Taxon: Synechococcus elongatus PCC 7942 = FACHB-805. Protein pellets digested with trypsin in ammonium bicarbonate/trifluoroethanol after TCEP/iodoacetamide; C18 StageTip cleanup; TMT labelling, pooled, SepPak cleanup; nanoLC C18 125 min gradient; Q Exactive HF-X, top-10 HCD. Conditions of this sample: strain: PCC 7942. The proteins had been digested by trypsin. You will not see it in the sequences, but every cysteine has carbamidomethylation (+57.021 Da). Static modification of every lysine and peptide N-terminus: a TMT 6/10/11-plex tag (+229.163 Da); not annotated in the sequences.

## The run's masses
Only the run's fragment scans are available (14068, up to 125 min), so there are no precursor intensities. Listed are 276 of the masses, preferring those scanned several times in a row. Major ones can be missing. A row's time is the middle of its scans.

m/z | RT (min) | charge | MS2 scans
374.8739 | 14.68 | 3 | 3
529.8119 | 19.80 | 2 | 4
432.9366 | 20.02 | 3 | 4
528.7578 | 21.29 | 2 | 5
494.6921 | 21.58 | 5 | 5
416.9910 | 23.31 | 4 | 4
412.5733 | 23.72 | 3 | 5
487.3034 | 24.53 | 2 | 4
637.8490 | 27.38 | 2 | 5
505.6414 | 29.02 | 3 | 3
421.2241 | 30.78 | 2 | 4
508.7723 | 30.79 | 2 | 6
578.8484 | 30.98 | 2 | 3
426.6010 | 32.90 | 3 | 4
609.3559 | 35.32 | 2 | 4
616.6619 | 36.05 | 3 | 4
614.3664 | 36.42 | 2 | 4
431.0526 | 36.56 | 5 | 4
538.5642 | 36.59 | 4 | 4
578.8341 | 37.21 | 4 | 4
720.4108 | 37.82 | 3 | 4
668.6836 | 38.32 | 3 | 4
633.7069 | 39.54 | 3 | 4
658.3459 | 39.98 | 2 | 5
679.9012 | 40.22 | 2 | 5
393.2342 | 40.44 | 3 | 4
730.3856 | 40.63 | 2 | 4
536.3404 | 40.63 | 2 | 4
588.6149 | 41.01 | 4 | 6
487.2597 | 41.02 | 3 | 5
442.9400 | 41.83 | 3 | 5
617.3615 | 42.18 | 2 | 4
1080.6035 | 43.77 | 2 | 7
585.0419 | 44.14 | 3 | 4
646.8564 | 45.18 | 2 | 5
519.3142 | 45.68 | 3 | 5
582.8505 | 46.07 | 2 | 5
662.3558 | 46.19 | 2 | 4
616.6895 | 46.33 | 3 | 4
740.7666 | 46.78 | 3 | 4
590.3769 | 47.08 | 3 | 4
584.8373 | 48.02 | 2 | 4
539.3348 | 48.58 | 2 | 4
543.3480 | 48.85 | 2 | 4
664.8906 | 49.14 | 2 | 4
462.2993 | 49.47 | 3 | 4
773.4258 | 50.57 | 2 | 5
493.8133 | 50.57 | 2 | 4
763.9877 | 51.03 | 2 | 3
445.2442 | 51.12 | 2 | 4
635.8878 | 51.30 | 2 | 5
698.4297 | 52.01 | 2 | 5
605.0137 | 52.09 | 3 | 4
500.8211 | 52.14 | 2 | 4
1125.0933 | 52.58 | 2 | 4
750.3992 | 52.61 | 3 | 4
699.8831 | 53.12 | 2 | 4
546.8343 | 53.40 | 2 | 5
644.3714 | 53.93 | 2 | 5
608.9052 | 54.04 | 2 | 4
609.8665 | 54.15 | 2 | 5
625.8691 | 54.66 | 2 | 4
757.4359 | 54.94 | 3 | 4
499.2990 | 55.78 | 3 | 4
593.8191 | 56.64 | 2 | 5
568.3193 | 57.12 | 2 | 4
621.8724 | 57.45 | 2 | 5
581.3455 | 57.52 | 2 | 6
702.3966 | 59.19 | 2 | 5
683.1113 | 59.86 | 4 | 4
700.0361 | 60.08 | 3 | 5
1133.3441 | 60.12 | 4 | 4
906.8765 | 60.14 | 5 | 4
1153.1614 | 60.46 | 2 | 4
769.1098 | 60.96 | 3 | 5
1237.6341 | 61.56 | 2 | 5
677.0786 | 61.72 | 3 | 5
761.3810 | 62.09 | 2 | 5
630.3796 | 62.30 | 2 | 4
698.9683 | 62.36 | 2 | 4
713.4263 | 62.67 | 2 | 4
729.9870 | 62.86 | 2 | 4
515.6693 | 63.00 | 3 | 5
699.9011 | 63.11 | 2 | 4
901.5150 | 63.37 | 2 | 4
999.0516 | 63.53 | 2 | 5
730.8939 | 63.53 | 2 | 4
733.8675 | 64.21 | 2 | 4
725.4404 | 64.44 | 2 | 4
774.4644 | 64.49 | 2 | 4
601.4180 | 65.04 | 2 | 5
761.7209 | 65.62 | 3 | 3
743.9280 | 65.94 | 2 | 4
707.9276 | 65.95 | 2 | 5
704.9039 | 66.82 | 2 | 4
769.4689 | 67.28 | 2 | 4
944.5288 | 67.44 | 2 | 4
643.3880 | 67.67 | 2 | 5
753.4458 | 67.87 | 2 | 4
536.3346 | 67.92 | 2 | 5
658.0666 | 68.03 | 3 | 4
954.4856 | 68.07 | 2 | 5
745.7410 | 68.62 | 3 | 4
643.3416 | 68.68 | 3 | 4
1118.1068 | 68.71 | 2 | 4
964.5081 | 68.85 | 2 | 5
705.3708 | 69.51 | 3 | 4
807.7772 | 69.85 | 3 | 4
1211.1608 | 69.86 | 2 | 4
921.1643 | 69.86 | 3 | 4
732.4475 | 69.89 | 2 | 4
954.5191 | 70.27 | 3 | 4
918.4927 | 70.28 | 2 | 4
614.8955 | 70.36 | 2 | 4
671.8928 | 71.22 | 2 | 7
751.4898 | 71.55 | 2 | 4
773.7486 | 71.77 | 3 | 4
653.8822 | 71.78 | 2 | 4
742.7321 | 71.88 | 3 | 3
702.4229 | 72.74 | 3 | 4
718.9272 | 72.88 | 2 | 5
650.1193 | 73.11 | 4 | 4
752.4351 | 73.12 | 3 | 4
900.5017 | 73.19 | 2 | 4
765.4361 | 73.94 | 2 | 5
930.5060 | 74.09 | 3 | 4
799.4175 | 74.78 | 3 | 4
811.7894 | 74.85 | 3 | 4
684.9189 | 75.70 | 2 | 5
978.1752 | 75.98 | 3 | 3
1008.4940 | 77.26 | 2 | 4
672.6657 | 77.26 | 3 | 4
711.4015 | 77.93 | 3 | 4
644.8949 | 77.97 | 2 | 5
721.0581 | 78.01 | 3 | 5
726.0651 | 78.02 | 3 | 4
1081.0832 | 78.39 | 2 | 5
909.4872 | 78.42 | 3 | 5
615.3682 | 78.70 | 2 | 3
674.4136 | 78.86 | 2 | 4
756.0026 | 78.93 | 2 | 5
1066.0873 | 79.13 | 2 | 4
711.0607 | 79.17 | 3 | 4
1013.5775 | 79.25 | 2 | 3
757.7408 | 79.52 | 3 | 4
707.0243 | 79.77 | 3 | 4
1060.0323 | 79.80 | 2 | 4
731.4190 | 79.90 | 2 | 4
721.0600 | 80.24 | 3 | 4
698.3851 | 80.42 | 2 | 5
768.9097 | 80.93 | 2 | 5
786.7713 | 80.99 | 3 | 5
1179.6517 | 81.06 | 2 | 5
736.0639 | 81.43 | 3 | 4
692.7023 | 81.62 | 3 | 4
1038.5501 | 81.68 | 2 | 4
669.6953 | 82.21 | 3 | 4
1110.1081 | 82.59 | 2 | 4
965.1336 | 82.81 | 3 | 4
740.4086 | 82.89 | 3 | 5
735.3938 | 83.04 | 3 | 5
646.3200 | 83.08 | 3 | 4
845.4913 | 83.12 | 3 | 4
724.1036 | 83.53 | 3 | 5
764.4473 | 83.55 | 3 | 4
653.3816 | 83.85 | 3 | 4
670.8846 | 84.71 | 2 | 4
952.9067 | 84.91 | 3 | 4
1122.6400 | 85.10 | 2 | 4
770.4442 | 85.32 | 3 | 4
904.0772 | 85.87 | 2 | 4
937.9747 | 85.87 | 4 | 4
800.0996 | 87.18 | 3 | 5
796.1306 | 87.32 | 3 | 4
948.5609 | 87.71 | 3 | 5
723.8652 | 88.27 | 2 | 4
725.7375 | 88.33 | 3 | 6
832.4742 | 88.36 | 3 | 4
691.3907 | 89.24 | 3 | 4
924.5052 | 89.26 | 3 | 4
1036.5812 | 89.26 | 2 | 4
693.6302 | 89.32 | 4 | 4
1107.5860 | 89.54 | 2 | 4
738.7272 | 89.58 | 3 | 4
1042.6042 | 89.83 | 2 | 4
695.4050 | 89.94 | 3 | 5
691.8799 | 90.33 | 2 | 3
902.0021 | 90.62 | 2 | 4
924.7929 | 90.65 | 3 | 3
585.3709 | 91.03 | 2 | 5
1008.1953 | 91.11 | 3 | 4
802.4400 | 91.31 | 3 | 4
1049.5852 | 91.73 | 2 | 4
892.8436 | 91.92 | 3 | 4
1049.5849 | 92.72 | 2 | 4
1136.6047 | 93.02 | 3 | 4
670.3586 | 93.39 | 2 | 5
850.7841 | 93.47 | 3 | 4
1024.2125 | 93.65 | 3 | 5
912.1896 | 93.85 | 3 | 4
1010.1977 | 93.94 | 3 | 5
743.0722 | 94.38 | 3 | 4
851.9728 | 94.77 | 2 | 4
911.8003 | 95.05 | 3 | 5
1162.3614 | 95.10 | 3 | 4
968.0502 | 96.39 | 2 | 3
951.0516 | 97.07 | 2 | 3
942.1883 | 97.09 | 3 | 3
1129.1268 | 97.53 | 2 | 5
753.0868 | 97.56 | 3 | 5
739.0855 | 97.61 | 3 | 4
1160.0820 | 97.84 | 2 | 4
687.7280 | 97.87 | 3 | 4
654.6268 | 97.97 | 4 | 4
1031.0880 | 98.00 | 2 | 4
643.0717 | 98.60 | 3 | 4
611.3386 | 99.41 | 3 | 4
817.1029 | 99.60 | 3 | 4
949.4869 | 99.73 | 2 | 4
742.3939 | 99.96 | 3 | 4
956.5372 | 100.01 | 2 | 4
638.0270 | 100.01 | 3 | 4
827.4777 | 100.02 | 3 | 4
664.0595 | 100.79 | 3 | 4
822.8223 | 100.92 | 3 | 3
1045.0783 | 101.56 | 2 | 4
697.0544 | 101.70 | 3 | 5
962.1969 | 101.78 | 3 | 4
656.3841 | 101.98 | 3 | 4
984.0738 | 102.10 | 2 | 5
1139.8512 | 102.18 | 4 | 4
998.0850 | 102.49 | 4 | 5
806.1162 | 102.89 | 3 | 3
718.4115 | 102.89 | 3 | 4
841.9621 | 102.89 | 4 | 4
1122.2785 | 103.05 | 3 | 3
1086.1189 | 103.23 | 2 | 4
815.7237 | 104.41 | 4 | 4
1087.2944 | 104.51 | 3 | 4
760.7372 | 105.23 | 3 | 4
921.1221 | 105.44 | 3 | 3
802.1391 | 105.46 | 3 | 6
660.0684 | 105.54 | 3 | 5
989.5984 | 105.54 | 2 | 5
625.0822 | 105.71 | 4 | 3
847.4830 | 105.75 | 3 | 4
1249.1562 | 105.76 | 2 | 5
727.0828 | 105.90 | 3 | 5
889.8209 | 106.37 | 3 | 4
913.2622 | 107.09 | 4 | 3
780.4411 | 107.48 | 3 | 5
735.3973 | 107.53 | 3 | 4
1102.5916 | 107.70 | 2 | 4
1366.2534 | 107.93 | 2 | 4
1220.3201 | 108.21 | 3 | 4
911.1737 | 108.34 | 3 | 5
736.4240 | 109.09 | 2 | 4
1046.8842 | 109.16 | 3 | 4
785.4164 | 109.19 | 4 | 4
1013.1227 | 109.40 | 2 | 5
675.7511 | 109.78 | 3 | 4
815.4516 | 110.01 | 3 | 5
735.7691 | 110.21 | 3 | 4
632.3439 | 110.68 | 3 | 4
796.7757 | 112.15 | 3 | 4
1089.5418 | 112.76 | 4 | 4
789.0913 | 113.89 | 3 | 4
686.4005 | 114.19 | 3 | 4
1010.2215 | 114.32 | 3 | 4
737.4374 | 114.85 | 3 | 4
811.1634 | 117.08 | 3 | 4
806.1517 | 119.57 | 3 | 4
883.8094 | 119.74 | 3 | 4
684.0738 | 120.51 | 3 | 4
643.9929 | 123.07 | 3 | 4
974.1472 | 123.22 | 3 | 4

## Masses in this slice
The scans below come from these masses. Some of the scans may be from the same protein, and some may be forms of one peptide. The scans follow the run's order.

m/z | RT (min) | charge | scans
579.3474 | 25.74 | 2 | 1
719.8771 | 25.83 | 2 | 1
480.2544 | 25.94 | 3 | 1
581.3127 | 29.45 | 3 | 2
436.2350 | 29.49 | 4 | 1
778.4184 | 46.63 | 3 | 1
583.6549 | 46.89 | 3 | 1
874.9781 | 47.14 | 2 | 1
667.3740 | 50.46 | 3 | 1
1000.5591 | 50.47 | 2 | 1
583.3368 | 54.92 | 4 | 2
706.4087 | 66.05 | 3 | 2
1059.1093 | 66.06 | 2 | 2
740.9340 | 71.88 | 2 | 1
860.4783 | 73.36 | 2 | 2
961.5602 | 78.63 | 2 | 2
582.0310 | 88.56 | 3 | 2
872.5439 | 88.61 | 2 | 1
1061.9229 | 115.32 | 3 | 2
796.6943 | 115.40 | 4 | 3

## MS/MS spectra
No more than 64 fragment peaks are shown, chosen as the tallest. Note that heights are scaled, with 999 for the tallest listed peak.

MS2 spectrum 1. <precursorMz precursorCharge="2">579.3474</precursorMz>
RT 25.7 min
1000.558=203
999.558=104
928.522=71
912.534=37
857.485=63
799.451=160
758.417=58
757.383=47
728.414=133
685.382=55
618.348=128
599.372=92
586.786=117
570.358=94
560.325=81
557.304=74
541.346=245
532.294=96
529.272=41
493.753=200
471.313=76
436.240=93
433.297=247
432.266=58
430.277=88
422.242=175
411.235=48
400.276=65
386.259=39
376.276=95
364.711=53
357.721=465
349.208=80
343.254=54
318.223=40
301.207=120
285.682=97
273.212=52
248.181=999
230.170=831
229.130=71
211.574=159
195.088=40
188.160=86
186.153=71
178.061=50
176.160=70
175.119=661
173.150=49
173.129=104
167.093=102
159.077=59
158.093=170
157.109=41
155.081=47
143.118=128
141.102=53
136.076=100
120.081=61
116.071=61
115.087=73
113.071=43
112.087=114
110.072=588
Leading candidate: AVAQEAIAR 99%
Peak annotations:
- 175.119: y(1)
- 430.277: y(4)
- 758.417: y(7)
- 857.485: y(8)
- 301.207: b(1)
- 400.276: b(2)
- 471.313: b(3)
- 599.372: b(4)
- 728.414: b(5)
- 799.451: b(6)
- 912.534: b(7)
- 157.109: y(1)-H2O
- 158.093: y(1)-NH3
- 229.130: y(2)-NH3
- 273.212: a(1)
- 112.087: imm(R-NH3)
- 230.170: tag ion

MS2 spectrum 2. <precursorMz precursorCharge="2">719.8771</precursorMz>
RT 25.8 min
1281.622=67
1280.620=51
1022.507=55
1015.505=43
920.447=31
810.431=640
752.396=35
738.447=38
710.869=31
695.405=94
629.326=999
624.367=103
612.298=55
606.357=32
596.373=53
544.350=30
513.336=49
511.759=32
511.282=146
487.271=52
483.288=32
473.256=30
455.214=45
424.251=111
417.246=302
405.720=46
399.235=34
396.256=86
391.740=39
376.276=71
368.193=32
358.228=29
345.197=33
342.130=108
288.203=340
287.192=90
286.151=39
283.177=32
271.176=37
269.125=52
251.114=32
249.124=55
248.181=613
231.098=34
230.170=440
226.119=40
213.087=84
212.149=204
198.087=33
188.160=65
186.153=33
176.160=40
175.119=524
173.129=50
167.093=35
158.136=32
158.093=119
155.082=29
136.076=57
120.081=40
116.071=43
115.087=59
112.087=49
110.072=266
Leading candidate: GHSLADPDELR 99%
Peak annotations:
- 175.119: y(1)
- 288.203: y(2)
- 417.246: y(3)
- 629.326: y(5)
- 1015.505: y(9)
- 287.192: b(1)
- 424.251: b(2)
- 511.282: b(3)
- 624.367: b(4)
- 695.405: b(5)
- 810.431: b(6)
- 405.720: b(6) 2+
- 1022.507: b(8)
- 511.759: b(8) 2+
- 158.093: y(1)-NH3
- 271.176: y(2)-NH3
- 399.235: y(3)-H2O
- 612.298: y(5)-NH3
- 606.357: b(4)-H2O
- 396.256: a(2)
- 483.288: a(3)
- 596.373: a(4)
- 710.869: p-H2O 2+
- 213.087: internal-DP
- 342.130: internal-PDE
- 455.214: internal-PDEL
- 110.072: imm(H)
- 112.087: imm(R-NH3)
- 230.170: tag ion

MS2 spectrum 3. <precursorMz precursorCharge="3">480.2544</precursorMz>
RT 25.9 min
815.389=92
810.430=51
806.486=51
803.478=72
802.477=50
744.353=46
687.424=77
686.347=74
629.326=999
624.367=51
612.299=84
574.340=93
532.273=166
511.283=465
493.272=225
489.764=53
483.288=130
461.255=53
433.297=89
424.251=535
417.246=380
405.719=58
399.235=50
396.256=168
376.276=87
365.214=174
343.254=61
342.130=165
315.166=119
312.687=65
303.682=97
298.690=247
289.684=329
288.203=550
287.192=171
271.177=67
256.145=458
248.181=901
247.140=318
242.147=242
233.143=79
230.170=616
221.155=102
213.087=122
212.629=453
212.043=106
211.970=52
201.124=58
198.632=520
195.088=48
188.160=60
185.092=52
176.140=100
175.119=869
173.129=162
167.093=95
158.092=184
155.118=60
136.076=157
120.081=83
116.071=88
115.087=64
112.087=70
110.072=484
The same neutral mass as scan 2, in a different charge state and at about the same time. Recurring here: scan 2's b(3), b(4), b(6), b(6) 2+, y(1), y(2), y(3) and y(5).
Leading candidate: GHSLADPDELR 99%
Peak annotations:
- 175.119: y(1)
- 288.203: y(2)
- 417.246: y(3)
- 532.273: y(4)
- 629.326: y(5)
- 315.166: y(5) 2+
- 744.353: y(6)
- 815.389: y(7)
- 287.192: b(1)
- 424.251: b(2)
- 212.629: b(2) 2+
- 511.283: b(3)
- 256.145: b(3) 2+
- 624.367: b(4)
- 312.687: b(4) 2+
- 810.430: b(6)
- 405.719: b(6) 2+
- 158.092: y(1)-NH3
- 271.177: y(2)-NH3
- 399.235: y(3)-H2O
- 612.299: y(5)-NH3
- 493.272: b(3)-H2O
- 247.140: b(3)-H2O 2+
- 303.682: b(4)-H2O 2+
- 396.256: a(2)
- 483.288: a(3)
- 173.129: internal-SL-CO
- 185.092: internal-DP-CO
- 201.124: internal-SL
- 213.087: internal-DP
- 342.130: internal-PDE
- 110.072: imm(H)
- 112.087: imm(R-NH3)
- 230.170: tag ion

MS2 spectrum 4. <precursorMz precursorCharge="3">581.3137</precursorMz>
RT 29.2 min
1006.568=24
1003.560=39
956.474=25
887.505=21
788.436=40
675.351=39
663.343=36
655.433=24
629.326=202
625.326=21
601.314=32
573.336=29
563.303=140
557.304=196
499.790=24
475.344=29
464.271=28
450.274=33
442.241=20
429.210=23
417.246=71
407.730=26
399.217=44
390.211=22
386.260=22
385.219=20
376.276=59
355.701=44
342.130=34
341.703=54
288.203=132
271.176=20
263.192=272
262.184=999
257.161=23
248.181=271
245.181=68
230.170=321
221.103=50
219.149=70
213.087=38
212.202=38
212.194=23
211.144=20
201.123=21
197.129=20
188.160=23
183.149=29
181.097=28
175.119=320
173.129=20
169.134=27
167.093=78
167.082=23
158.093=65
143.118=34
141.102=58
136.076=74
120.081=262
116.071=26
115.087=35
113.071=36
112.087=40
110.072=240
Compared with scan 3, this peptide measures about 303.18 Da heavier. Shared peaks include that scan's y(1), y(2), y(3) and y(5). Moved by the same mass, divided by the ion's charge: that scan's b(3) 2+ to 407.730 (b(5) 2+ here), b(4) 2+ to 464.271 (b(6) 2+ here), b(6) 2+ to 557.304 (b(8) 2+ here).
Leading candidate: FRGHSLADPDELR 99%
Peak annotations:
- 175.119: y(1)
- 288.203: y(2)
- 417.246: y(3)
- 629.326: y(5)
- 407.730: b(5) 2+
- 464.271: b(6) 2+
- 499.790: b(7) 2+
- 557.304: b(8) 2+
- 663.343: b(10) 2+
- 158.093: y(1)-NH3
- 271.176: y(2)-NH3
- 573.336: b(3)-NH3
- 355.701: b(4)-NH3 2+
- 399.217: b(5)-NH3 2+
- 342.130: internal-PDE
- 110.072: imm(H)
- 112.087: imm(R-NH3)
- 120.081: imm(F)
- 230.170: tag ion

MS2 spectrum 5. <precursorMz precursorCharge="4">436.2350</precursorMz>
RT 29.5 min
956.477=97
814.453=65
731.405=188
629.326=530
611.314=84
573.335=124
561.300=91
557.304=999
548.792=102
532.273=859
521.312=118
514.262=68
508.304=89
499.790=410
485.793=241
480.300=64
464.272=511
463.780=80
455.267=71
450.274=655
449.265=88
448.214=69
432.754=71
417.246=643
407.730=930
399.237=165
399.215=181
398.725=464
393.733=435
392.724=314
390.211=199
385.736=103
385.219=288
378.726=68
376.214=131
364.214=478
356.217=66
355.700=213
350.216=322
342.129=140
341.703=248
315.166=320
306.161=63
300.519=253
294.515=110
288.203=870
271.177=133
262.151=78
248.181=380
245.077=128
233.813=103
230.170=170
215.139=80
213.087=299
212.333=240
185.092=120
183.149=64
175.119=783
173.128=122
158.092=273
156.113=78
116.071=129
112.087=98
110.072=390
The same neutral mass as scan 4, in a different charge state and at about the same time. Shared peaks include scan 4's b(5) 2+, b(6) 2+, b(7) 2+, b(8) 2+, y(1), y(2), y(3) and y(5).
Leading candidate: FRGHSLADPDELR 99%
Peak annotations:
- 175.119: y(1)
- 288.203: y(2)
- 417.246: y(3)
- 532.273: y(4)
- 629.326: y(5)
- 315.166: y(5) 2+
- 364.214: b(4) 2+
- 814.453: b(5)
- 407.730: b(5) 2+
- 464.272: b(6) 2+
- 499.790: b(7) 2+
- 557.304: b(8) 2+
- 158.092: y(1)-NH3
- 271.177: y(2)-NH3
- 399.237: y(3)-H2O
- 514.262: y(4)-H2O
- 611.314: y(5)-H2O
- 306.161: y(5)-H2O 2+
- 573.335: b(3)-NH3
- 355.700: b(4)-NH3 2+
- 398.725: b(5)-H2O 2+
- 399.215: b(5)-NH3 2+
- 455.267: b(6)-H2O 2+
- 548.792: b(8)-NH3 2+
- 185.092: internal-DP-CO
- 213.087: internal-DP
- 245.077: internal-DE
- 342.129: internal-PDE
- 110.072: imm(H)
- 112.087: imm(R-NH3)
- 230.170: tag ion

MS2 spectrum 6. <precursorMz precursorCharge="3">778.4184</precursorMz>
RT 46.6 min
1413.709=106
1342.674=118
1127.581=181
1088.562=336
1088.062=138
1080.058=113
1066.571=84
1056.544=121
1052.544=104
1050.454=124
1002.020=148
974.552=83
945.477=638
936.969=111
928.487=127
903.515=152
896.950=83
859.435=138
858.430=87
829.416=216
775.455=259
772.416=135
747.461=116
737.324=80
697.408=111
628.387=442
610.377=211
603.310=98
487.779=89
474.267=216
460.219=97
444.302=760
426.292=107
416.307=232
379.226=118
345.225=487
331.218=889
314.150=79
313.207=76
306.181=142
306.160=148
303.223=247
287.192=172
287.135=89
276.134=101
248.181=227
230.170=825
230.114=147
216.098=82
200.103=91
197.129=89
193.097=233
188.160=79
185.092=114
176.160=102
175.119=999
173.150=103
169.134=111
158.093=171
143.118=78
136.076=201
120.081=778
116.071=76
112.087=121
Leading candidate: TLPSFQASQAQVSREEGLR 99%
Peak annotations:
- 175.119: y(1)
- 345.225: y(3)
- 474.267: y(4)
- 603.310: y(5)
- 896.950: y(16) 2+
- 945.477: y(17) 2+
- 1002.020: y(18) 2+
- 331.218: b(1)
- 444.302: b(2)
- 628.387: b(4)
- 775.455: b(5)
- 903.515: b(6)
- 974.552: b(7)
- 158.093: y(1)-NH3
- 829.416: y(7)-NH3
- 928.487: y(8)-NH3
- 1056.544: y(9)-NH3
- 1127.581: y(10)-NH3
- 1342.674: y(12)-NH3
- 1413.709: y(13)-NH3
- 936.969: y(17)-NH3 2+
- 426.292: b(2)-H2O
- 610.377: b(4)-H2O
- 303.223: a(1)
- 416.307: a(2)
- 747.461: a(5)
- 772.416: p-H2O 3+
- 185.092: internal-PS
- 200.103: internal-QA
- 216.098: internal-SQ
- 276.134: internal-FQ
- 287.135: internal-QAS
- 460.219: internal-PSFQ
- 112.087: imm(R-NH3)
- 120.081: imm(F)
- 230.170: tag ion

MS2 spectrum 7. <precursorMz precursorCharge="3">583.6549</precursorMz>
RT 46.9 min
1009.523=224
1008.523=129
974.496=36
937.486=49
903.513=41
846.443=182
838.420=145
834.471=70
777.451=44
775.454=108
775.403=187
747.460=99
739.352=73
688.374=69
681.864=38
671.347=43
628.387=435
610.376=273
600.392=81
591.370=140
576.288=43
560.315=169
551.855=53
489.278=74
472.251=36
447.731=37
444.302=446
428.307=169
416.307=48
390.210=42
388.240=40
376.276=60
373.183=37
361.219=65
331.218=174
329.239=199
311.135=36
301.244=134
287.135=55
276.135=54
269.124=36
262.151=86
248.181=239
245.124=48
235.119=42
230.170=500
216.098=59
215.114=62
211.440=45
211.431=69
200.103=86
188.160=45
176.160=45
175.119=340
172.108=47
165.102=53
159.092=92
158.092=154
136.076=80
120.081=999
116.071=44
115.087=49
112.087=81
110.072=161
Against scan 6, the neutral mass is about 584.29 Da lighter. Shared peaks include that scan's b(1), b(2), b(4), b(5), b(6) and y(1).
Leading candidate: TLPSFQASQAQVSR 99%
Peak annotations:
- 175.119: y(1)
- 262.151: y(2)
- 361.219: y(3)
- 489.278: y(4)
- 560.315: y(5)
- 688.374: y(6)
- 775.403: y(7)
- 846.443: y(8)
- 974.496: y(9)
- 331.218: b(1)
- 444.302: b(2)
- 628.387: b(4)
- 775.454: b(5)
- 903.513: b(6)
- 158.092: y(1)-NH3
- 245.124: y(2)-NH3
- 172.108: y(3)-H2O 2+
- 472.251: y(4)-NH3
- 671.347: y(6)-NH3
- 610.376: b(4)-H2O
- 416.307: a(2)
- 600.392: a(4)
- 747.460: a(5)
- 200.103: internal-QA
- 216.098: internal-SQ
- 269.124: internal-QAS-H2O
- 276.135: internal-FQ
- 287.135: internal-QAS
- 112.087: imm(R-NH3)
- 120.081: imm(F)
- 230.170: tag ion

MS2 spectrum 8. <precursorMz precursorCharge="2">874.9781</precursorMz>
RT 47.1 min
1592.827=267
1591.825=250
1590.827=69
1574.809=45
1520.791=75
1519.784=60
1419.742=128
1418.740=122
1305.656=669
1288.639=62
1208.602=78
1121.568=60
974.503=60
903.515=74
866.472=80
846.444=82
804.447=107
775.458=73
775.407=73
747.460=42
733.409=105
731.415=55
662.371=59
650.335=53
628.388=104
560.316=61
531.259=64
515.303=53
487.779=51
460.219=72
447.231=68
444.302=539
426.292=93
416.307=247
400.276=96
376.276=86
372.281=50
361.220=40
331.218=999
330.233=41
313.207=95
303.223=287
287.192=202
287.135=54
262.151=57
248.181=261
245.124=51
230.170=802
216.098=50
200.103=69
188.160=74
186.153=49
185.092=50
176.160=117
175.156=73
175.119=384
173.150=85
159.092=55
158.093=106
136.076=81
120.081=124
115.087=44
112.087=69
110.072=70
Same neutral mass as scan 7, at another charge and at about the same time. Recurring here: that scan's b(6), y(1), y(2), y(3), y(5), y(7), y(8) and y(9).
Leading candidate: TLPSFQASQAQVSR 99%
Peak annotations:
- 175.119: y(1)
- 262.151: y(2)
- 361.220: y(3)
- 560.316: y(5)
- 775.407: y(7)
- 846.444: y(8)
- 974.503: y(9)
- 1121.568: y(10)
- 1208.602: y(11)
- 1305.656: y(12)
- 1418.740: y(13)
- 331.218: b(1)
- 444.302: b(2)
- 628.388: b(4)
- 775.458: b(5)
- 903.515: b(6)
- 158.093: y(1)-NH3
- 245.124: y(2)-NH3
- 1288.639: y(12)-NH3
- 426.292: b(2)-H2O
- 303.223: a(1)
- 416.307: a(2)
- 747.460: a(5)
- 866.472: p-NH3 2+
- 185.092: internal-PS
- 200.103: internal-QA
- 216.098: internal-SQ
- 287.135: internal-QAS
- 460.219: internal-PSFQ
- 531.259: internal-PSFQA
- 112.087: imm(R-NH3)
- 120.081: imm(F)
- 230.170: tag ion
- 1419.742: y(13) M+1

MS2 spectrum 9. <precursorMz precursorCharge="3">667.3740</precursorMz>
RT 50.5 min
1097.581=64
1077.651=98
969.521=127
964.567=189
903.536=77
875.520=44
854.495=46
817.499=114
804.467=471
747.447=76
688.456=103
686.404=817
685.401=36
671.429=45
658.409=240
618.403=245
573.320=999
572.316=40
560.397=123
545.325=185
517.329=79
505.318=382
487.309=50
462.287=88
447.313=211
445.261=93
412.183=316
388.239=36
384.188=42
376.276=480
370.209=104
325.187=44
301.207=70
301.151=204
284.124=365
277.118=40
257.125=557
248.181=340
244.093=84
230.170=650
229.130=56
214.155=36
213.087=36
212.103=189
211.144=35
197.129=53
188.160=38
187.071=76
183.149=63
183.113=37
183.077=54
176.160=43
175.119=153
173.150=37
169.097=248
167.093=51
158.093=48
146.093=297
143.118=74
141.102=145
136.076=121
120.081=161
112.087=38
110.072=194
Leading candidate: ASGQIPADQVGELEK 99%
Peak annotations:
- 376.276: y(1)
- 505.318: y(2)
- 618.403: y(3)
- 747.447: y(4)
- 804.467: y(5)
- 903.536: y(6)
- 301.207: b(1)
- 388.239: b(2)
- 445.261: b(3)
- 573.320: b(4)
- 686.404: b(5)
- 854.495: b(7)
- 969.521: b(8)
- 1097.581: b(9)
- 487.309: y(2)-H2O
- 545.325: a(4)
- 658.409: a(5)
- 284.124: internal-PAD
- 412.183: internal-PADQ
- 230.170: tag ion

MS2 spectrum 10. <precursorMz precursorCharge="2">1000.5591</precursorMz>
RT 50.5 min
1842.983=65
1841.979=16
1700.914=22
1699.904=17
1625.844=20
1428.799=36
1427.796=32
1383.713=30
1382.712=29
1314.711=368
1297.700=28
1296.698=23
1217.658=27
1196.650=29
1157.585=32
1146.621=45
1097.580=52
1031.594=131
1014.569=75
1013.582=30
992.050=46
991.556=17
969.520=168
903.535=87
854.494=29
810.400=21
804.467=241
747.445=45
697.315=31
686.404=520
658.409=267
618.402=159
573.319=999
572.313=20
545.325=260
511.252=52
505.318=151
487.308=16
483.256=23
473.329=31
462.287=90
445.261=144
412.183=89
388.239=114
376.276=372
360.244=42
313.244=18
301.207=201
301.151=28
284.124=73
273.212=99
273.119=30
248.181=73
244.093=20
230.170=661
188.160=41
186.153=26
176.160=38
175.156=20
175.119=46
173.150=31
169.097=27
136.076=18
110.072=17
The same neutral mass as scan 9, at another charge and at about the same time. Shared peaks include scan 9's b(8), b(9), y(1), y(2), y(3), y(4), y(5) and y(6).
Leading candidate: ASGQIPADQVGELEK 99%
Peak annotations:
- 376.276: y(1)
- 505.318: y(2)
- 618.402: y(3)
- 747.445: y(4)
- 804.467: y(5)
- 903.535: y(6)
- 1031.594: y(7)
- 1146.621: y(8)
- 1217.658: y(9)
- 1314.711: y(10)
- 1427.796: y(11)
- 1699.904: y(14)
- 301.207: b(1)
- 388.239: b(2)
- 445.261: b(3)
- 573.319: b(4)
- 686.404: b(5)
- 854.494: b(7)
- 969.520: b(8)
- 1097.580: b(9)
- 1196.650: b(10)
- 1382.712: b(12)
- 487.308: y(2)-H2O
- 1013.582: y(7)-H2O
- 1014.569: y(7)-NH3
- 1296.698: y(10)-H2O
- 273.212: a(1)
- 360.244: a(2)
- 545.325: a(4)
- 658.409: a(5)
- 991.556: p-H2O 2+
- 992.050: p-NH3 2+
- 169.097: internal-PA
- 244.093: internal-DQ
- 273.119: internal-SGQ
- 284.124: internal-PAD
- 412.183: internal-PADQ
- 511.252: internal-PADQV
- 230.170: tag ion
- 1297.700: y(10)-H2O M+1
- 1383.713: b(12) M+1
- 1428.799: y(11) M+1
- 1700.914: y(14) M+1

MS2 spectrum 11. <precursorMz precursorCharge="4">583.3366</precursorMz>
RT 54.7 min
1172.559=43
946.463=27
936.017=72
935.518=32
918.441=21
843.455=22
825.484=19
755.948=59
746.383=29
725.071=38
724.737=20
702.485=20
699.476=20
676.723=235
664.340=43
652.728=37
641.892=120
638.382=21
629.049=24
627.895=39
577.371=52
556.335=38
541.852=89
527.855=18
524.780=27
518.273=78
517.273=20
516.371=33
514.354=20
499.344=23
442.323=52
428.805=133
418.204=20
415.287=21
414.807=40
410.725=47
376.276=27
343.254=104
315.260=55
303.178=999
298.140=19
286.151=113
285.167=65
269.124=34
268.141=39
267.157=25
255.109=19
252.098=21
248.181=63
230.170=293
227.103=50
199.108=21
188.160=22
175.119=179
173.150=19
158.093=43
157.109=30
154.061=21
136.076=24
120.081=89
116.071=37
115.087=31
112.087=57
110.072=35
Leading candidate: LVGKPEAEIDRFVDQR 99%
Peak annotations:
- 175.119: y(1)
- 303.178: y(2)
- 418.204: y(3)
- 517.273: y(4)
- 664.340: y(5)
- 410.725: y(6) 2+
- 524.780: y(8) 2+
- 343.254: b(1)
- 442.323: b(2)
- 499.344: b(3)
- 428.805: b(4) 2+
- 541.852: b(6) 2+
- 577.371: b(7) 2+
- 641.892: b(8) 2+
- 755.948: b(10) 2+
- 556.335: b(11) 3+
- 638.382: b(13) 3+
- 676.723: b(14) 3+
- 157.109: y(1)-H2O
- 158.093: y(1)-NH3
- 285.167: y(2)-H2O
- 286.151: y(2)-NH3
- 918.441: y(7)-NH3
- 825.484: b(11)-NH3 2+
- 315.260: a(1)
- 199.108: internal-PE-CO
- 227.103: internal-PE
- 298.140: internal-PEA
- 415.287: internal-GK
- 514.354: internal-VGK
- 518.273: internal-DRFV
- 112.087: imm(R-NH3)
- 120.081: imm(F)
- 230.170: tag ion

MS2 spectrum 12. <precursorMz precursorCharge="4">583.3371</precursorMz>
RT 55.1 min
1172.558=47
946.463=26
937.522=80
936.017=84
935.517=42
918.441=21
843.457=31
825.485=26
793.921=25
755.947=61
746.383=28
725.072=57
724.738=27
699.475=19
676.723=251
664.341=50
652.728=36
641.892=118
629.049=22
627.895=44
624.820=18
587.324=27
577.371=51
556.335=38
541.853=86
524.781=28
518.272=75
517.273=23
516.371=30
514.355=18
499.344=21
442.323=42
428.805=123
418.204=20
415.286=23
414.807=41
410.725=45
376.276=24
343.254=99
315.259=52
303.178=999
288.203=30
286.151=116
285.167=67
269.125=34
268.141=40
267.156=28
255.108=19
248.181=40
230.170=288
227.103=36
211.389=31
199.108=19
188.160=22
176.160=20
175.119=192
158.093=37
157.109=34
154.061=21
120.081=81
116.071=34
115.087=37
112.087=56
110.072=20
Same precursor as scan 11 and at about the same time. Recurring here: that scan's b(14) 3+, y(1), y(2), y(3), y(4), y(5), y(6) 2+ and y(8) 2+.
Leading candidate: LVGKPEAEIDRFVDQR 99%
Peak annotations:
- 175.119: y(1)
- 303.178: y(2)
- 418.204: y(3)
- 517.273: y(4)
- 664.341: y(5)
- 410.725: y(6) 2+
- 524.781: y(8) 2+
- 624.820: y(10) 2+
- 343.254: b(1)
- 442.323: b(2)
- 499.344: b(3)
- 428.805: b(4) 2+
- 541.853: b(6) 2+
- 577.371: b(7) 2+
- 641.892: b(8) 2+
- 755.947: b(10) 2+
- 556.335: b(11) 3+
- 676.723: b(14) 3+
- 157.109: y(1)-H2O
- 158.093: y(1)-NH3
- 285.167: y(2)-H2O
- 286.151: y(2)-NH3
- 918.441: y(7)-NH3
- 825.485: b(11)-NH3 2+
- 315.259: a(1)
- 199.108: internal-PE-CO
- 227.103: internal-PE
- 415.286: internal-GK
- 514.355: internal-VGK
- 518.272: internal-DRFV
- 112.087: imm(R-NH3)
- 120.081: imm(F)
- 230.170: tag ion

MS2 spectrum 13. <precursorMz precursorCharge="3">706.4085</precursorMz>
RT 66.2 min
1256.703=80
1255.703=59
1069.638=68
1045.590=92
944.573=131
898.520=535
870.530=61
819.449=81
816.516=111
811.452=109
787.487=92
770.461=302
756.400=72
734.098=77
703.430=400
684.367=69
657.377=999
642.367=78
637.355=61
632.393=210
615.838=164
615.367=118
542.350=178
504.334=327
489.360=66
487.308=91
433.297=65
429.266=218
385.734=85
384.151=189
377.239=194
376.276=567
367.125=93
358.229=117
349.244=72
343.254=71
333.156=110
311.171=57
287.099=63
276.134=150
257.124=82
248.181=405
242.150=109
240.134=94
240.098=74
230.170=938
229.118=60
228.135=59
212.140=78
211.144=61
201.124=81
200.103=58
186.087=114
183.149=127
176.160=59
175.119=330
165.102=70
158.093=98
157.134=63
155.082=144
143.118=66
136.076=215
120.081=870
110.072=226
Leading candidate: QALDLQFQGAIAQQK 99%
Peak annotations:
- 376.276: y(1)
- 504.334: y(2)
- 632.393: y(3)
- 703.430: y(4)
- 816.516: y(5)
- 944.573: y(7)
- 358.229: b(1)
- 429.266: b(2)
- 542.350: b(3)
- 657.377: b(4)
- 770.461: b(5)
- 898.520: b(6)
- 1045.590: b(7)
- 487.308: y(2)-NH3
- 615.367: y(3)-NH3
- 870.530: y(6)-NH3
- 158.093: internal-QG-CO
- 186.087: internal-QG
- 200.103: internal-AQ
- 201.124: internal-LD-CO
- 229.118: internal-LD
- 242.150: internal-LQ
- 257.124: internal-QQ
- 276.134: internal-QF
- 333.156: internal-FQG
- 120.081: imm(F)
- 230.170: tag ion

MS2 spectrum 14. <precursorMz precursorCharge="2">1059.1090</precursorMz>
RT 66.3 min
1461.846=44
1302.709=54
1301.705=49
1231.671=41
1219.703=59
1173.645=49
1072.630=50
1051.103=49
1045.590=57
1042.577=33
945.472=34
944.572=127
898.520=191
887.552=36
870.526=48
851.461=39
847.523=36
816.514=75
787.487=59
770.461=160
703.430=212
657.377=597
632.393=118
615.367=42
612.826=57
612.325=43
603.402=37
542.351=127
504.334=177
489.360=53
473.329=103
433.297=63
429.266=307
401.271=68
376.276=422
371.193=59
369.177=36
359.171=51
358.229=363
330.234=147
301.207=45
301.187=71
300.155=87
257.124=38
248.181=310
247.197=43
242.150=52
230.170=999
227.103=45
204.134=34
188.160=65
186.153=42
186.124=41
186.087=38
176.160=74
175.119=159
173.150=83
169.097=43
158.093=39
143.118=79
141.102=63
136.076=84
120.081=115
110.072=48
Same neutral mass as scan 13, at another charge and at about the same time. Recurring here: that scan's b(6), b(7), y(1), y(2), y(3), y(4), y(5) and y(7).
Leading candidate: QALDLQFQGAIAQQK 99%
Peak annotations:
- 376.276: y(1)
- 504.334: y(2)
- 632.393: y(3)
- 703.430: y(4)
- 816.514: y(5)
- 887.552: y(6)
- 944.572: y(7)
- 1072.630: y(8)
- 1219.703: y(9)
- 358.229: b(1)
- 429.266: b(2)
- 542.351: b(3)
- 657.377: b(4)
- 770.461: b(5)
- 898.520: b(6)
- 1045.590: b(7)
- 1173.645: b(8)
- 1301.705: b(10)
- 615.367: y(3)-NH3
- 870.526: y(6)-NH3
- 330.234: a(1)
- 401.271: a(2)
- 158.093: internal-QG-CO
- 186.087: internal-QG
- 242.150: internal-LQ
- 257.124: internal-QQ
- 300.155: internal-ALD
- 120.081: imm(F)
- 230.170: tag ion
- 1302.709: b(10) M+1

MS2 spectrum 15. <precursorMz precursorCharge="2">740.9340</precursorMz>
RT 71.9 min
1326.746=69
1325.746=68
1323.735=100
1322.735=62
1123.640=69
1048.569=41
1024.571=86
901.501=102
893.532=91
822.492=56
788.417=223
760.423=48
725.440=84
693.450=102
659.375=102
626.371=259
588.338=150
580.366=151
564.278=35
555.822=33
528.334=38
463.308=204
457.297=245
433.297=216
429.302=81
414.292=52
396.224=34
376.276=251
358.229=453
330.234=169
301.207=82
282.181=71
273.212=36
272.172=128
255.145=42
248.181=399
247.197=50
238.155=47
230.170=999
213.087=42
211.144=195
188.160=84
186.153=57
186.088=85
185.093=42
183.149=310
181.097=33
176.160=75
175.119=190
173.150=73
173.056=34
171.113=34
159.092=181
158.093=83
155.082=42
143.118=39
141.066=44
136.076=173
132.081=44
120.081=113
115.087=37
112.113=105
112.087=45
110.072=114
Leading candidate: QVMAELFGK 99%
Peak annotations:
- 376.276: y(1)
- 433.297: y(2)
- 580.366: y(3)
- 693.450: y(4)
- 822.492: y(5)
- 893.532: y(6)
- 1024.571: y(7)
- 1123.640: y(8)
- 358.229: b(1)
- 457.297: b(2)
- 588.338: b(3)
- 659.375: b(4)
- 788.417: b(5)
- 901.501: b(6)
- 1048.569: b(7)
- 330.234: a(1)
- 429.302: a(2)
- 760.423: a(5)
- 120.081: imm(F)
- 230.170: tag ion

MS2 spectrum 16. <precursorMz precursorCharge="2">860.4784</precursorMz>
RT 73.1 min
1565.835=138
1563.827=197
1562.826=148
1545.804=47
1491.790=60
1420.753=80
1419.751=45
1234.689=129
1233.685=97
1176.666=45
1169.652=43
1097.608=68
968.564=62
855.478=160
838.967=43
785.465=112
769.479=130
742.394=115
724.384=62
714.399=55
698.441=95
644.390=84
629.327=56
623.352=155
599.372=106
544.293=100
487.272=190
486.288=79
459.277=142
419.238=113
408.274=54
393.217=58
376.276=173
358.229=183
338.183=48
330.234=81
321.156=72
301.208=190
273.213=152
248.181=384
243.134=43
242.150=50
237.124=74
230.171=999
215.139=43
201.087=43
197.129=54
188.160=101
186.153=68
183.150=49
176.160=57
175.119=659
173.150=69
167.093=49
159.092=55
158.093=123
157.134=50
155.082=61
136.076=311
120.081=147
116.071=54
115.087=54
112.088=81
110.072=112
Leading candidate: AGEGPTLIEALTYR 99%
Peak annotations:
- 175.119: y(1)
- 338.183: y(2)
- 623.352: y(5)
- 1176.666: y(10)
- 1233.685: y(11)
- 1419.751: y(13)
- 301.208: b(1)
- 358.229: b(2)
- 487.272: b(3)
- 544.293: b(4)
- 742.394: b(6)
- 855.478: b(7)
- 968.564: b(8)
- 1097.608: b(9)
- 158.093: y(1)-NH3
- 321.156: y(2)-NH3
- 724.384: b(6)-H2O
- 273.213: a(1)
- 330.234: a(2)
- 459.277: a(3)
- 714.399: a(6)
- 112.088: imm(R-NH3)
- 136.076: imm(Y)
- 230.171: tag ion
- 1234.689: y(11) M+1

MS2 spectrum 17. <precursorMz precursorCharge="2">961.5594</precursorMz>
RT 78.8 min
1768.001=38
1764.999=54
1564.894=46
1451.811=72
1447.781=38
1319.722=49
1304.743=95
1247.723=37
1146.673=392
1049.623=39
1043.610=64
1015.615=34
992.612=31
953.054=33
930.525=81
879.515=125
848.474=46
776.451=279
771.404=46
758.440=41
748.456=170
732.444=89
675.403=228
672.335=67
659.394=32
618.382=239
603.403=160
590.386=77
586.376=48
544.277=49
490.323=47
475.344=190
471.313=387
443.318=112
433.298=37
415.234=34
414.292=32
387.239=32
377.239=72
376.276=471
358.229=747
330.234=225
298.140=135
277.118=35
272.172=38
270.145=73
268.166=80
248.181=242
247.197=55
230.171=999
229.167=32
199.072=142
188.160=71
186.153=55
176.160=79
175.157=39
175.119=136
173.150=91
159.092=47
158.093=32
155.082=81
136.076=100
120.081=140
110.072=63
Leading candidate: QLFGTPGLFEQVK 99%
Peak annotations:
- 376.276: y(1)
- 475.344: y(2)
- 603.403: y(3)
- 732.444: y(4)
- 879.515: y(5)
- 1049.623: y(7)
- 1146.673: y(8)
- 1247.723: y(9)
- 1304.743: y(10)
- 1451.811: y(11)
- 1564.894: y(12)
- 358.229: b(1)
- 471.313: b(2)
- 618.382: b(3)
- 675.403: b(4)
- 776.451: b(5)
- 930.525: b(7)
- 1043.610: b(8)
- 1319.722: b(10)
- 1447.781: b(11)
- 586.376: y(3)-NH3
- 758.440: b(5)-H2O
- 330.234: a(1)
- 443.318: a(2)
- 590.386: a(3)
- 748.456: a(5)
- 1015.615: a(8)
- 953.054: p-NH3 2+
- 155.082: internal-PG
- 268.166: internal-PGL
- 277.118: internal-FE
- 415.234: internal-PGLF
- 544.277: internal-PGLFE
- 672.335: internal-PGLFEQ
- 120.081: imm(F)
- 230.171: tag ion

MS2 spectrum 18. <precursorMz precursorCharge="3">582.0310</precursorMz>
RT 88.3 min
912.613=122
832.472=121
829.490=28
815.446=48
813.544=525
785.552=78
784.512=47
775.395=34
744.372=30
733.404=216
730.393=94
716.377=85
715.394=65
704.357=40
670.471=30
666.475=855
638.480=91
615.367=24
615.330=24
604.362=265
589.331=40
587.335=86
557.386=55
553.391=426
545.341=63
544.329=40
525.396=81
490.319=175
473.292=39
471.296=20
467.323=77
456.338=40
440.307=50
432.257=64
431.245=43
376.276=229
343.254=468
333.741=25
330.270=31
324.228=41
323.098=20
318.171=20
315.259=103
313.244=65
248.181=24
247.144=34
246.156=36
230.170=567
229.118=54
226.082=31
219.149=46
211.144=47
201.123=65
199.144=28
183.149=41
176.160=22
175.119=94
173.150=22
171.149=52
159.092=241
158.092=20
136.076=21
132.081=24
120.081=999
Leading candidate: LPILFVVENNK 99%
Peak annotations:
- 376.276: y(1)
- 490.319: y(2)
- 604.362: y(3)
- 733.404: y(4)
- 832.472: y(5)
- 343.254: b(1)
- 440.307: b(2)
- 553.391: b(3)
- 666.475: b(4)
- 813.544: b(5)
- 912.613: b(6)
- 473.292: y(2)-NH3
- 587.335: y(3)-NH3
- 715.394: y(4)-H2O
- 716.377: y(4)-NH3
- 815.446: y(5)-NH3
- 315.259: a(1)
- 525.396: a(3)
- 638.480: a(4)
- 785.552: a(5)
- 171.149: internal-VV-CO
- 183.149: internal-PI-CO
- 199.144: internal-VV
- 201.123: internal-VE-CO
- 211.144: internal-PI
- 219.149: internal-FV-CO
- 229.118: internal-VE
- 247.144: internal-FV
- 324.228: internal-PIL
- 471.296: internal-PILF
- 120.081: imm(F)
- 230.170: tag ion

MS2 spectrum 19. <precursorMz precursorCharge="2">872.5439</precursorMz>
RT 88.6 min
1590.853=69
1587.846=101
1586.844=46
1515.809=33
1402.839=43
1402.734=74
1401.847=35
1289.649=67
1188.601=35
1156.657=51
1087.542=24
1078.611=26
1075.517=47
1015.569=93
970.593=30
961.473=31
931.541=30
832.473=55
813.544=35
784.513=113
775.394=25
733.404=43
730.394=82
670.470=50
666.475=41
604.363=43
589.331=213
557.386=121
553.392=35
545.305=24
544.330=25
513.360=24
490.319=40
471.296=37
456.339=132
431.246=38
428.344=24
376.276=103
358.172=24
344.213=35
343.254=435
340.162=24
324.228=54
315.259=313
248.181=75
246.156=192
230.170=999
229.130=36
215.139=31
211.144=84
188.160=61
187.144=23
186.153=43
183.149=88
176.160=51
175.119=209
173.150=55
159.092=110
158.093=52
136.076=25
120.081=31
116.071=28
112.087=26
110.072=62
The same neutral mass as scan 18, in a different charge state and at about the same time. Shared peaks include that scan's b(3), b(4), b(5), y(1), y(2), y(3), y(4) and y(5).
Leading candidate: LPILFVVENNK 95%
Peak annotations:
- 376.276: y(1)
- 490.319: y(2)
- 604.363: y(3)
- 733.404: y(4)
- 832.473: y(5)
- 931.541: y(6)
- 1078.611: y(7)
- 343.254: b(1)
- 553.392: b(3)
- 666.475: b(4)
- 813.544: b(5)
- 315.259: a(1)
- 324.228: internal-PIL
- 471.296: internal-PILF
- 120.081: imm(F)
- 230.170: tag ion
Likely also present: LLTLNWADTLEAR (2+, m/z 873.00): y(1) 175.119, y(2) 246.156, b(2) 456.339, b(3) 557.386, y(5) 589.331, b(4) 670.470, y(7) 775.394, b(5) 784.513, y(8) 961.473, b(6) 970.593, y(9) 1075.517, b(8) 1156.657, y(10) 1188.601, y(11) 1289.649, y(12) 1402.734

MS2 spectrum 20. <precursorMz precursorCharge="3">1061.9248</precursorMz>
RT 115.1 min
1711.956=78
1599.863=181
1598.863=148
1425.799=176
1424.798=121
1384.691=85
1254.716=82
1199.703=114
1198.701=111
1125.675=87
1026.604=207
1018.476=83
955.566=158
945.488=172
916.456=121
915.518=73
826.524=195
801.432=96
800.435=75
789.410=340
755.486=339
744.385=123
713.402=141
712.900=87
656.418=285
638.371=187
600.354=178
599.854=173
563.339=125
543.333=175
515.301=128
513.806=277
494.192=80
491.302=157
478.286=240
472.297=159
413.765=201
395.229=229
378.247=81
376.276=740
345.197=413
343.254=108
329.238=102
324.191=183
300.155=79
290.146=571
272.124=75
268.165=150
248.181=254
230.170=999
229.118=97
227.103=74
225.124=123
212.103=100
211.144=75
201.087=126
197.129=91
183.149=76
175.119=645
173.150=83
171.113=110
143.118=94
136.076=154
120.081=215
Leading candidate: IEALVAEAVEFAISSPEPKPEELTR 99%
Peak annotations:
- 175.119: y(1)
- 744.385: y(6)
- 1198.701: y(8)
- 599.854: y(8) 2+
- 1424.798: y(10)
- 712.900: y(10) 2+
- 1598.863: y(12)
- 1711.956: y(13)
- 343.254: b(1)
- 472.297: b(2)
- 543.333: b(3)
- 656.418: b(4)
- 755.486: b(5)
- 826.524: b(6)
- 955.566: b(7)
- 1026.604: b(8)
- 1125.675: b(9)
- 1254.716: b(10)
- 272.124: internal-AEA
- 300.155: internal-VAE
- 713.402: internal-KPEE
- 120.081: imm(F)
- 230.170: tag ion
- 600.354: y(8) 2+ M+1
- 1199.703: y(8) M+1
- 1425.799: y(10) M+1
- 1599.863: y(12) M+1

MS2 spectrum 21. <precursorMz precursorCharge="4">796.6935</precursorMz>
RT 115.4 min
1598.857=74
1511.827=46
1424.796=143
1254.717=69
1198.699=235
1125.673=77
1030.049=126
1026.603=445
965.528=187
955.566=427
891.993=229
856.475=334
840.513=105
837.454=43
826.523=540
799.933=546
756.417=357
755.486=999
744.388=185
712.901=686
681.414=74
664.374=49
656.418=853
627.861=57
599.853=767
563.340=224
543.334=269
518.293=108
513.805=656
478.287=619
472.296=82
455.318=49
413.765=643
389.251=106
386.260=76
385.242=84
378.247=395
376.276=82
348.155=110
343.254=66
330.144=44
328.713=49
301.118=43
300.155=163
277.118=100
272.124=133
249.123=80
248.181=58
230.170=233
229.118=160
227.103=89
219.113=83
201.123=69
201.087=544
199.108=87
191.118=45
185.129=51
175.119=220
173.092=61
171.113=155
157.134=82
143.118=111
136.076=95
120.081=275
Same neutral mass as scan 20, in a different charge state and at about the same time. Recurring here: that scan's b(10), y(1), y(6), y(8), y(8) 2+, y(10), y(10) 2+ and y(12).
Leading candidate: IEALVAEAVEFAISSPEPKPEELTR 99%
Peak annotations:
- 175.119: y(1)
- 389.251: y(3)
- 518.293: y(4)
- 744.388: y(6)
- 1198.699: y(8)
- 599.853: y(8) 2+
- 664.374: y(9) 2+
- 1424.796: y(10)
- 712.901: y(10) 2+
- 1511.827: y(11)
- 756.417: y(11) 2+
- 1598.857: y(12)
- 799.933: y(12) 2+
- 856.475: y(13) 2+
- 891.993: y(14) 2+
- 965.528: y(15) 2+
- 1030.049: y(16) 2+
- 343.254: b(1)
- 472.296: b(2)
- 543.334: b(3)
- 656.418: b(4)
- 755.486: b(5)
- 826.523: b(6)
- 955.566: b(7)
- 1026.603: b(8)
- 1125.673: b(9)
- 1254.717: b(10)
- 143.118: internal-VA-CO
- 157.134: internal-AL-CO
- 171.113: internal-VA
- 173.092: internal-EA-CO
- 185.129: internal-AL
- 191.118: internal-FA-CO
- 199.108: internal-PE-CO
- 201.087: internal-EA
- 201.123: internal-IS
- 219.113: internal-FA
- 227.103: internal-PE
- 229.118: internal-VE
- 249.123: internal-EF-CO
- 272.124: internal-AEA
- 277.118: internal-EF
- 300.155: internal-VAE
- 330.144: internal-EFA-H2O
- 348.155: internal-EFA
- 455.318: internal-PK
- 681.414: internal-PEPK
- 120.081: imm(F)
- 230.170: tag ion

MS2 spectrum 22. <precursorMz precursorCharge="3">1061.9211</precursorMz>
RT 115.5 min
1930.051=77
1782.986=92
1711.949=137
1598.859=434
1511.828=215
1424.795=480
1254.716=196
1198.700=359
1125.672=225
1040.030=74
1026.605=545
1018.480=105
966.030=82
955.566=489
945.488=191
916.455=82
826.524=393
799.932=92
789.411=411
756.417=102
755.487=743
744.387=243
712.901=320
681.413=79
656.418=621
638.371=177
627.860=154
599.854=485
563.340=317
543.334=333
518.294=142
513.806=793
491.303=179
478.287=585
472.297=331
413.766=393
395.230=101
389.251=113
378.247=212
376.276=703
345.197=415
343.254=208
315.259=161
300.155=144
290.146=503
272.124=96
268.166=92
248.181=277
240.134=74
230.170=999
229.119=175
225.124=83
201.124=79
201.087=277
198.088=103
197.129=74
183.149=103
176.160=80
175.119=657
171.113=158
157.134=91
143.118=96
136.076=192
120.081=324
The same neutral mass as scan 21, in a different charge state and at about the same time. The peaks in common include scan 21's y(8), y(8) 2+, y(10), y(10) 2+, y(11), y(11) 2+, y(12) and y(12) 2+.
Leading candidate: IEALVAEAVEFAISSPEPKPEELTR 99%
Peak annotations:
- 175.119: y(1)
- 389.251: y(3)
- 518.294: y(4)
- 744.387: y(6)
- 1198.700: y(8)
- 599.854: y(8) 2+
- 1424.795: y(10)
- 712.901: y(10) 2+
- 1511.828: y(11)
- 756.417: y(11) 2+
- 1598.859: y(12)
- 799.932: y(12) 2+
- 1711.949: y(13)
- 1782.986: y(14)
- 1930.051: y(15)
- 343.254: b(1)
- 472.297: b(2)
- 543.334: b(3)
- 656.418: b(4)
- 755.487: b(5)
- 826.524: b(6)
- 955.566: b(7)
- 1026.605: b(8)
- 1125.672: b(9)
- 1254.716: b(10)
- 315.259: a(1)
- 143.118: internal-VA-CO
- 171.113: internal-VA
- 201.087: internal-EA
- 201.124: internal-IS
- 229.119: internal-VE
- 272.124: internal-AEA
- 300.155: internal-VAE
- 681.413: internal-PEPK
- 120.081: imm(F)
- 230.170: tag ion

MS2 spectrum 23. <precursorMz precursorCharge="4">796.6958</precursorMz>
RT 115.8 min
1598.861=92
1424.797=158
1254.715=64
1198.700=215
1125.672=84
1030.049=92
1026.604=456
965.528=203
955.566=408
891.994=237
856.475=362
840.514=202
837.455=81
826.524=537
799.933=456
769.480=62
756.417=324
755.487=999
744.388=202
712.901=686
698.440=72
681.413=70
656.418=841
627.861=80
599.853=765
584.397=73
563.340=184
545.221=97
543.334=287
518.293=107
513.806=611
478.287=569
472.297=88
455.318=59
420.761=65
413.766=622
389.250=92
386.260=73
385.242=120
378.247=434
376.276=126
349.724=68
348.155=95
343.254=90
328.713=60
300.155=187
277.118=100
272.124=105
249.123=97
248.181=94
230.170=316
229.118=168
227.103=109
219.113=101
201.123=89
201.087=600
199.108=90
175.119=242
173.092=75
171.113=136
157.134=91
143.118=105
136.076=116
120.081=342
Same neutral mass as scan 20, at another charge. Shared peaks include that scan's b(10), y(1), y(6), y(8), y(8) 2+, y(10), y(10) 2+ and y(12).
Leading candidate: IEALVAEAVEFAISSPEPKPEELTR 99%
Peak annotations:
- 175.119: y(1)
- 389.250: y(3)
- 518.293: y(4)
- 744.388: y(6)
- 1198.700: y(8)
- 599.853: y(8) 2+
- 1424.797: y(10)
- 712.901: y(10) 2+
- 756.417: y(11) 2+
- 1598.861: y(12)
- 799.933: y(12) 2+
- 856.475: y(13) 2+
- 891.994: y(14) 2+
- 965.528: y(15) 2+
- 1030.049: y(16) 2+
- 343.254: b(1)
- 472.297: b(2)
- 543.334: b(3)
- 656.418: b(4)
- 755.487: b(5)
- 826.524: b(6)
- 955.566: b(7)
- 1026.604: b(8)
- 1125.672: b(9)
- 1254.715: b(10)
- 143.118: internal-VA-CO
- 171.113: internal-VA
- 173.092: internal-EA-CO
- 199.108: internal-PE-CO
- 201.087: internal-EA
- 201.123: internal-IS
- 219.113: internal-FA
- 227.103: internal-PE
- 229.118: internal-VE
- 249.123: internal-EF-CO
- 272.124: internal-AEA
- 277.118: internal-EF
- 300.155: internal-VAE
- 348.155: internal-EFA
- 455.318: internal-PK
- 681.413: internal-PEPK
- 120.081: imm(F)
- 230.170: tag ion

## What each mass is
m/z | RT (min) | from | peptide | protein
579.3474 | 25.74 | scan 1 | AVAQEAIAR | pdhA
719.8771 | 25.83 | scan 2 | GHSLADPDELR | pdhA
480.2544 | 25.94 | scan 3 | GHSLADPDELR | pdhA
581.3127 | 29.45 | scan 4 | FRGHSLADPDELR | pdhA
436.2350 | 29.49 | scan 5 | FRGHSLADPDELR | pdhA
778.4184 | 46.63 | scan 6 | TLPSFQASQAQVSREEGLR | pdhA
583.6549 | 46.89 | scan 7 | TLPSFQASQAQVSR | pdhA
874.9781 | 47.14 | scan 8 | TLPSFQASQAQVSR | pdhA
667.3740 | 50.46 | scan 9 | ASGQIPADQVGELEK | Uncharacterized protein (Q31KC0)
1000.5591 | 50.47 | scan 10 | ASGQIPADQVGELEK | Uncharacterized protein (Q31KC0)
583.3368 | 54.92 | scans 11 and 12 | LVGKPEAEIDRFVDQR | Uncharacterized protein (Q31KC0)
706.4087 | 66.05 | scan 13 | QALDLQFQGAIAQQK | Uncharacterized protein (Q31KC0)
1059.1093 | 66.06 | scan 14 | QALDLQFQGAIAQQK | Uncharacterized protein (Q31KC0)
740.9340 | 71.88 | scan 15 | QVMAELFGK | pdhA
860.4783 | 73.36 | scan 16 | AGEGPTLIEALTYR | pdhA
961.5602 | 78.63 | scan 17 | QLFGTPGLFEQVK | Uncharacterized protein (Q31KC0)
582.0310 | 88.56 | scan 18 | LPILFVVENNK | pdhA
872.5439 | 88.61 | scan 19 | LPILFVVENNK | pdhA
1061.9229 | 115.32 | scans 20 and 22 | IEALVAEAVEFAISSPEPKPEELTR | pdhA
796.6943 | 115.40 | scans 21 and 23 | IEALVAEAVEFAISSPEPKPEELTR | pdhA

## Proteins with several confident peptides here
- Scans 1, 2, 3, 4, 5, 6, 7, 8, 15, 16, 18, 19, 20, 21, 22 and 23: 9 peptides of Pyruvate dehydrogenase E1 component subunit alpha (pdhA, Q31LU5). These scans cover residues 6-24, 94-102, 186-196, 236-244, 247-273 and 312-336 of its 342 residues.
- Scans 9, 10, 11, 12, 13, 14 and 17: 4 peptides of Uncharacterized protein (Synpcc7942_2469, Q31KC0). These scans cover residues 134-148 and 153-196 of its 256 residues.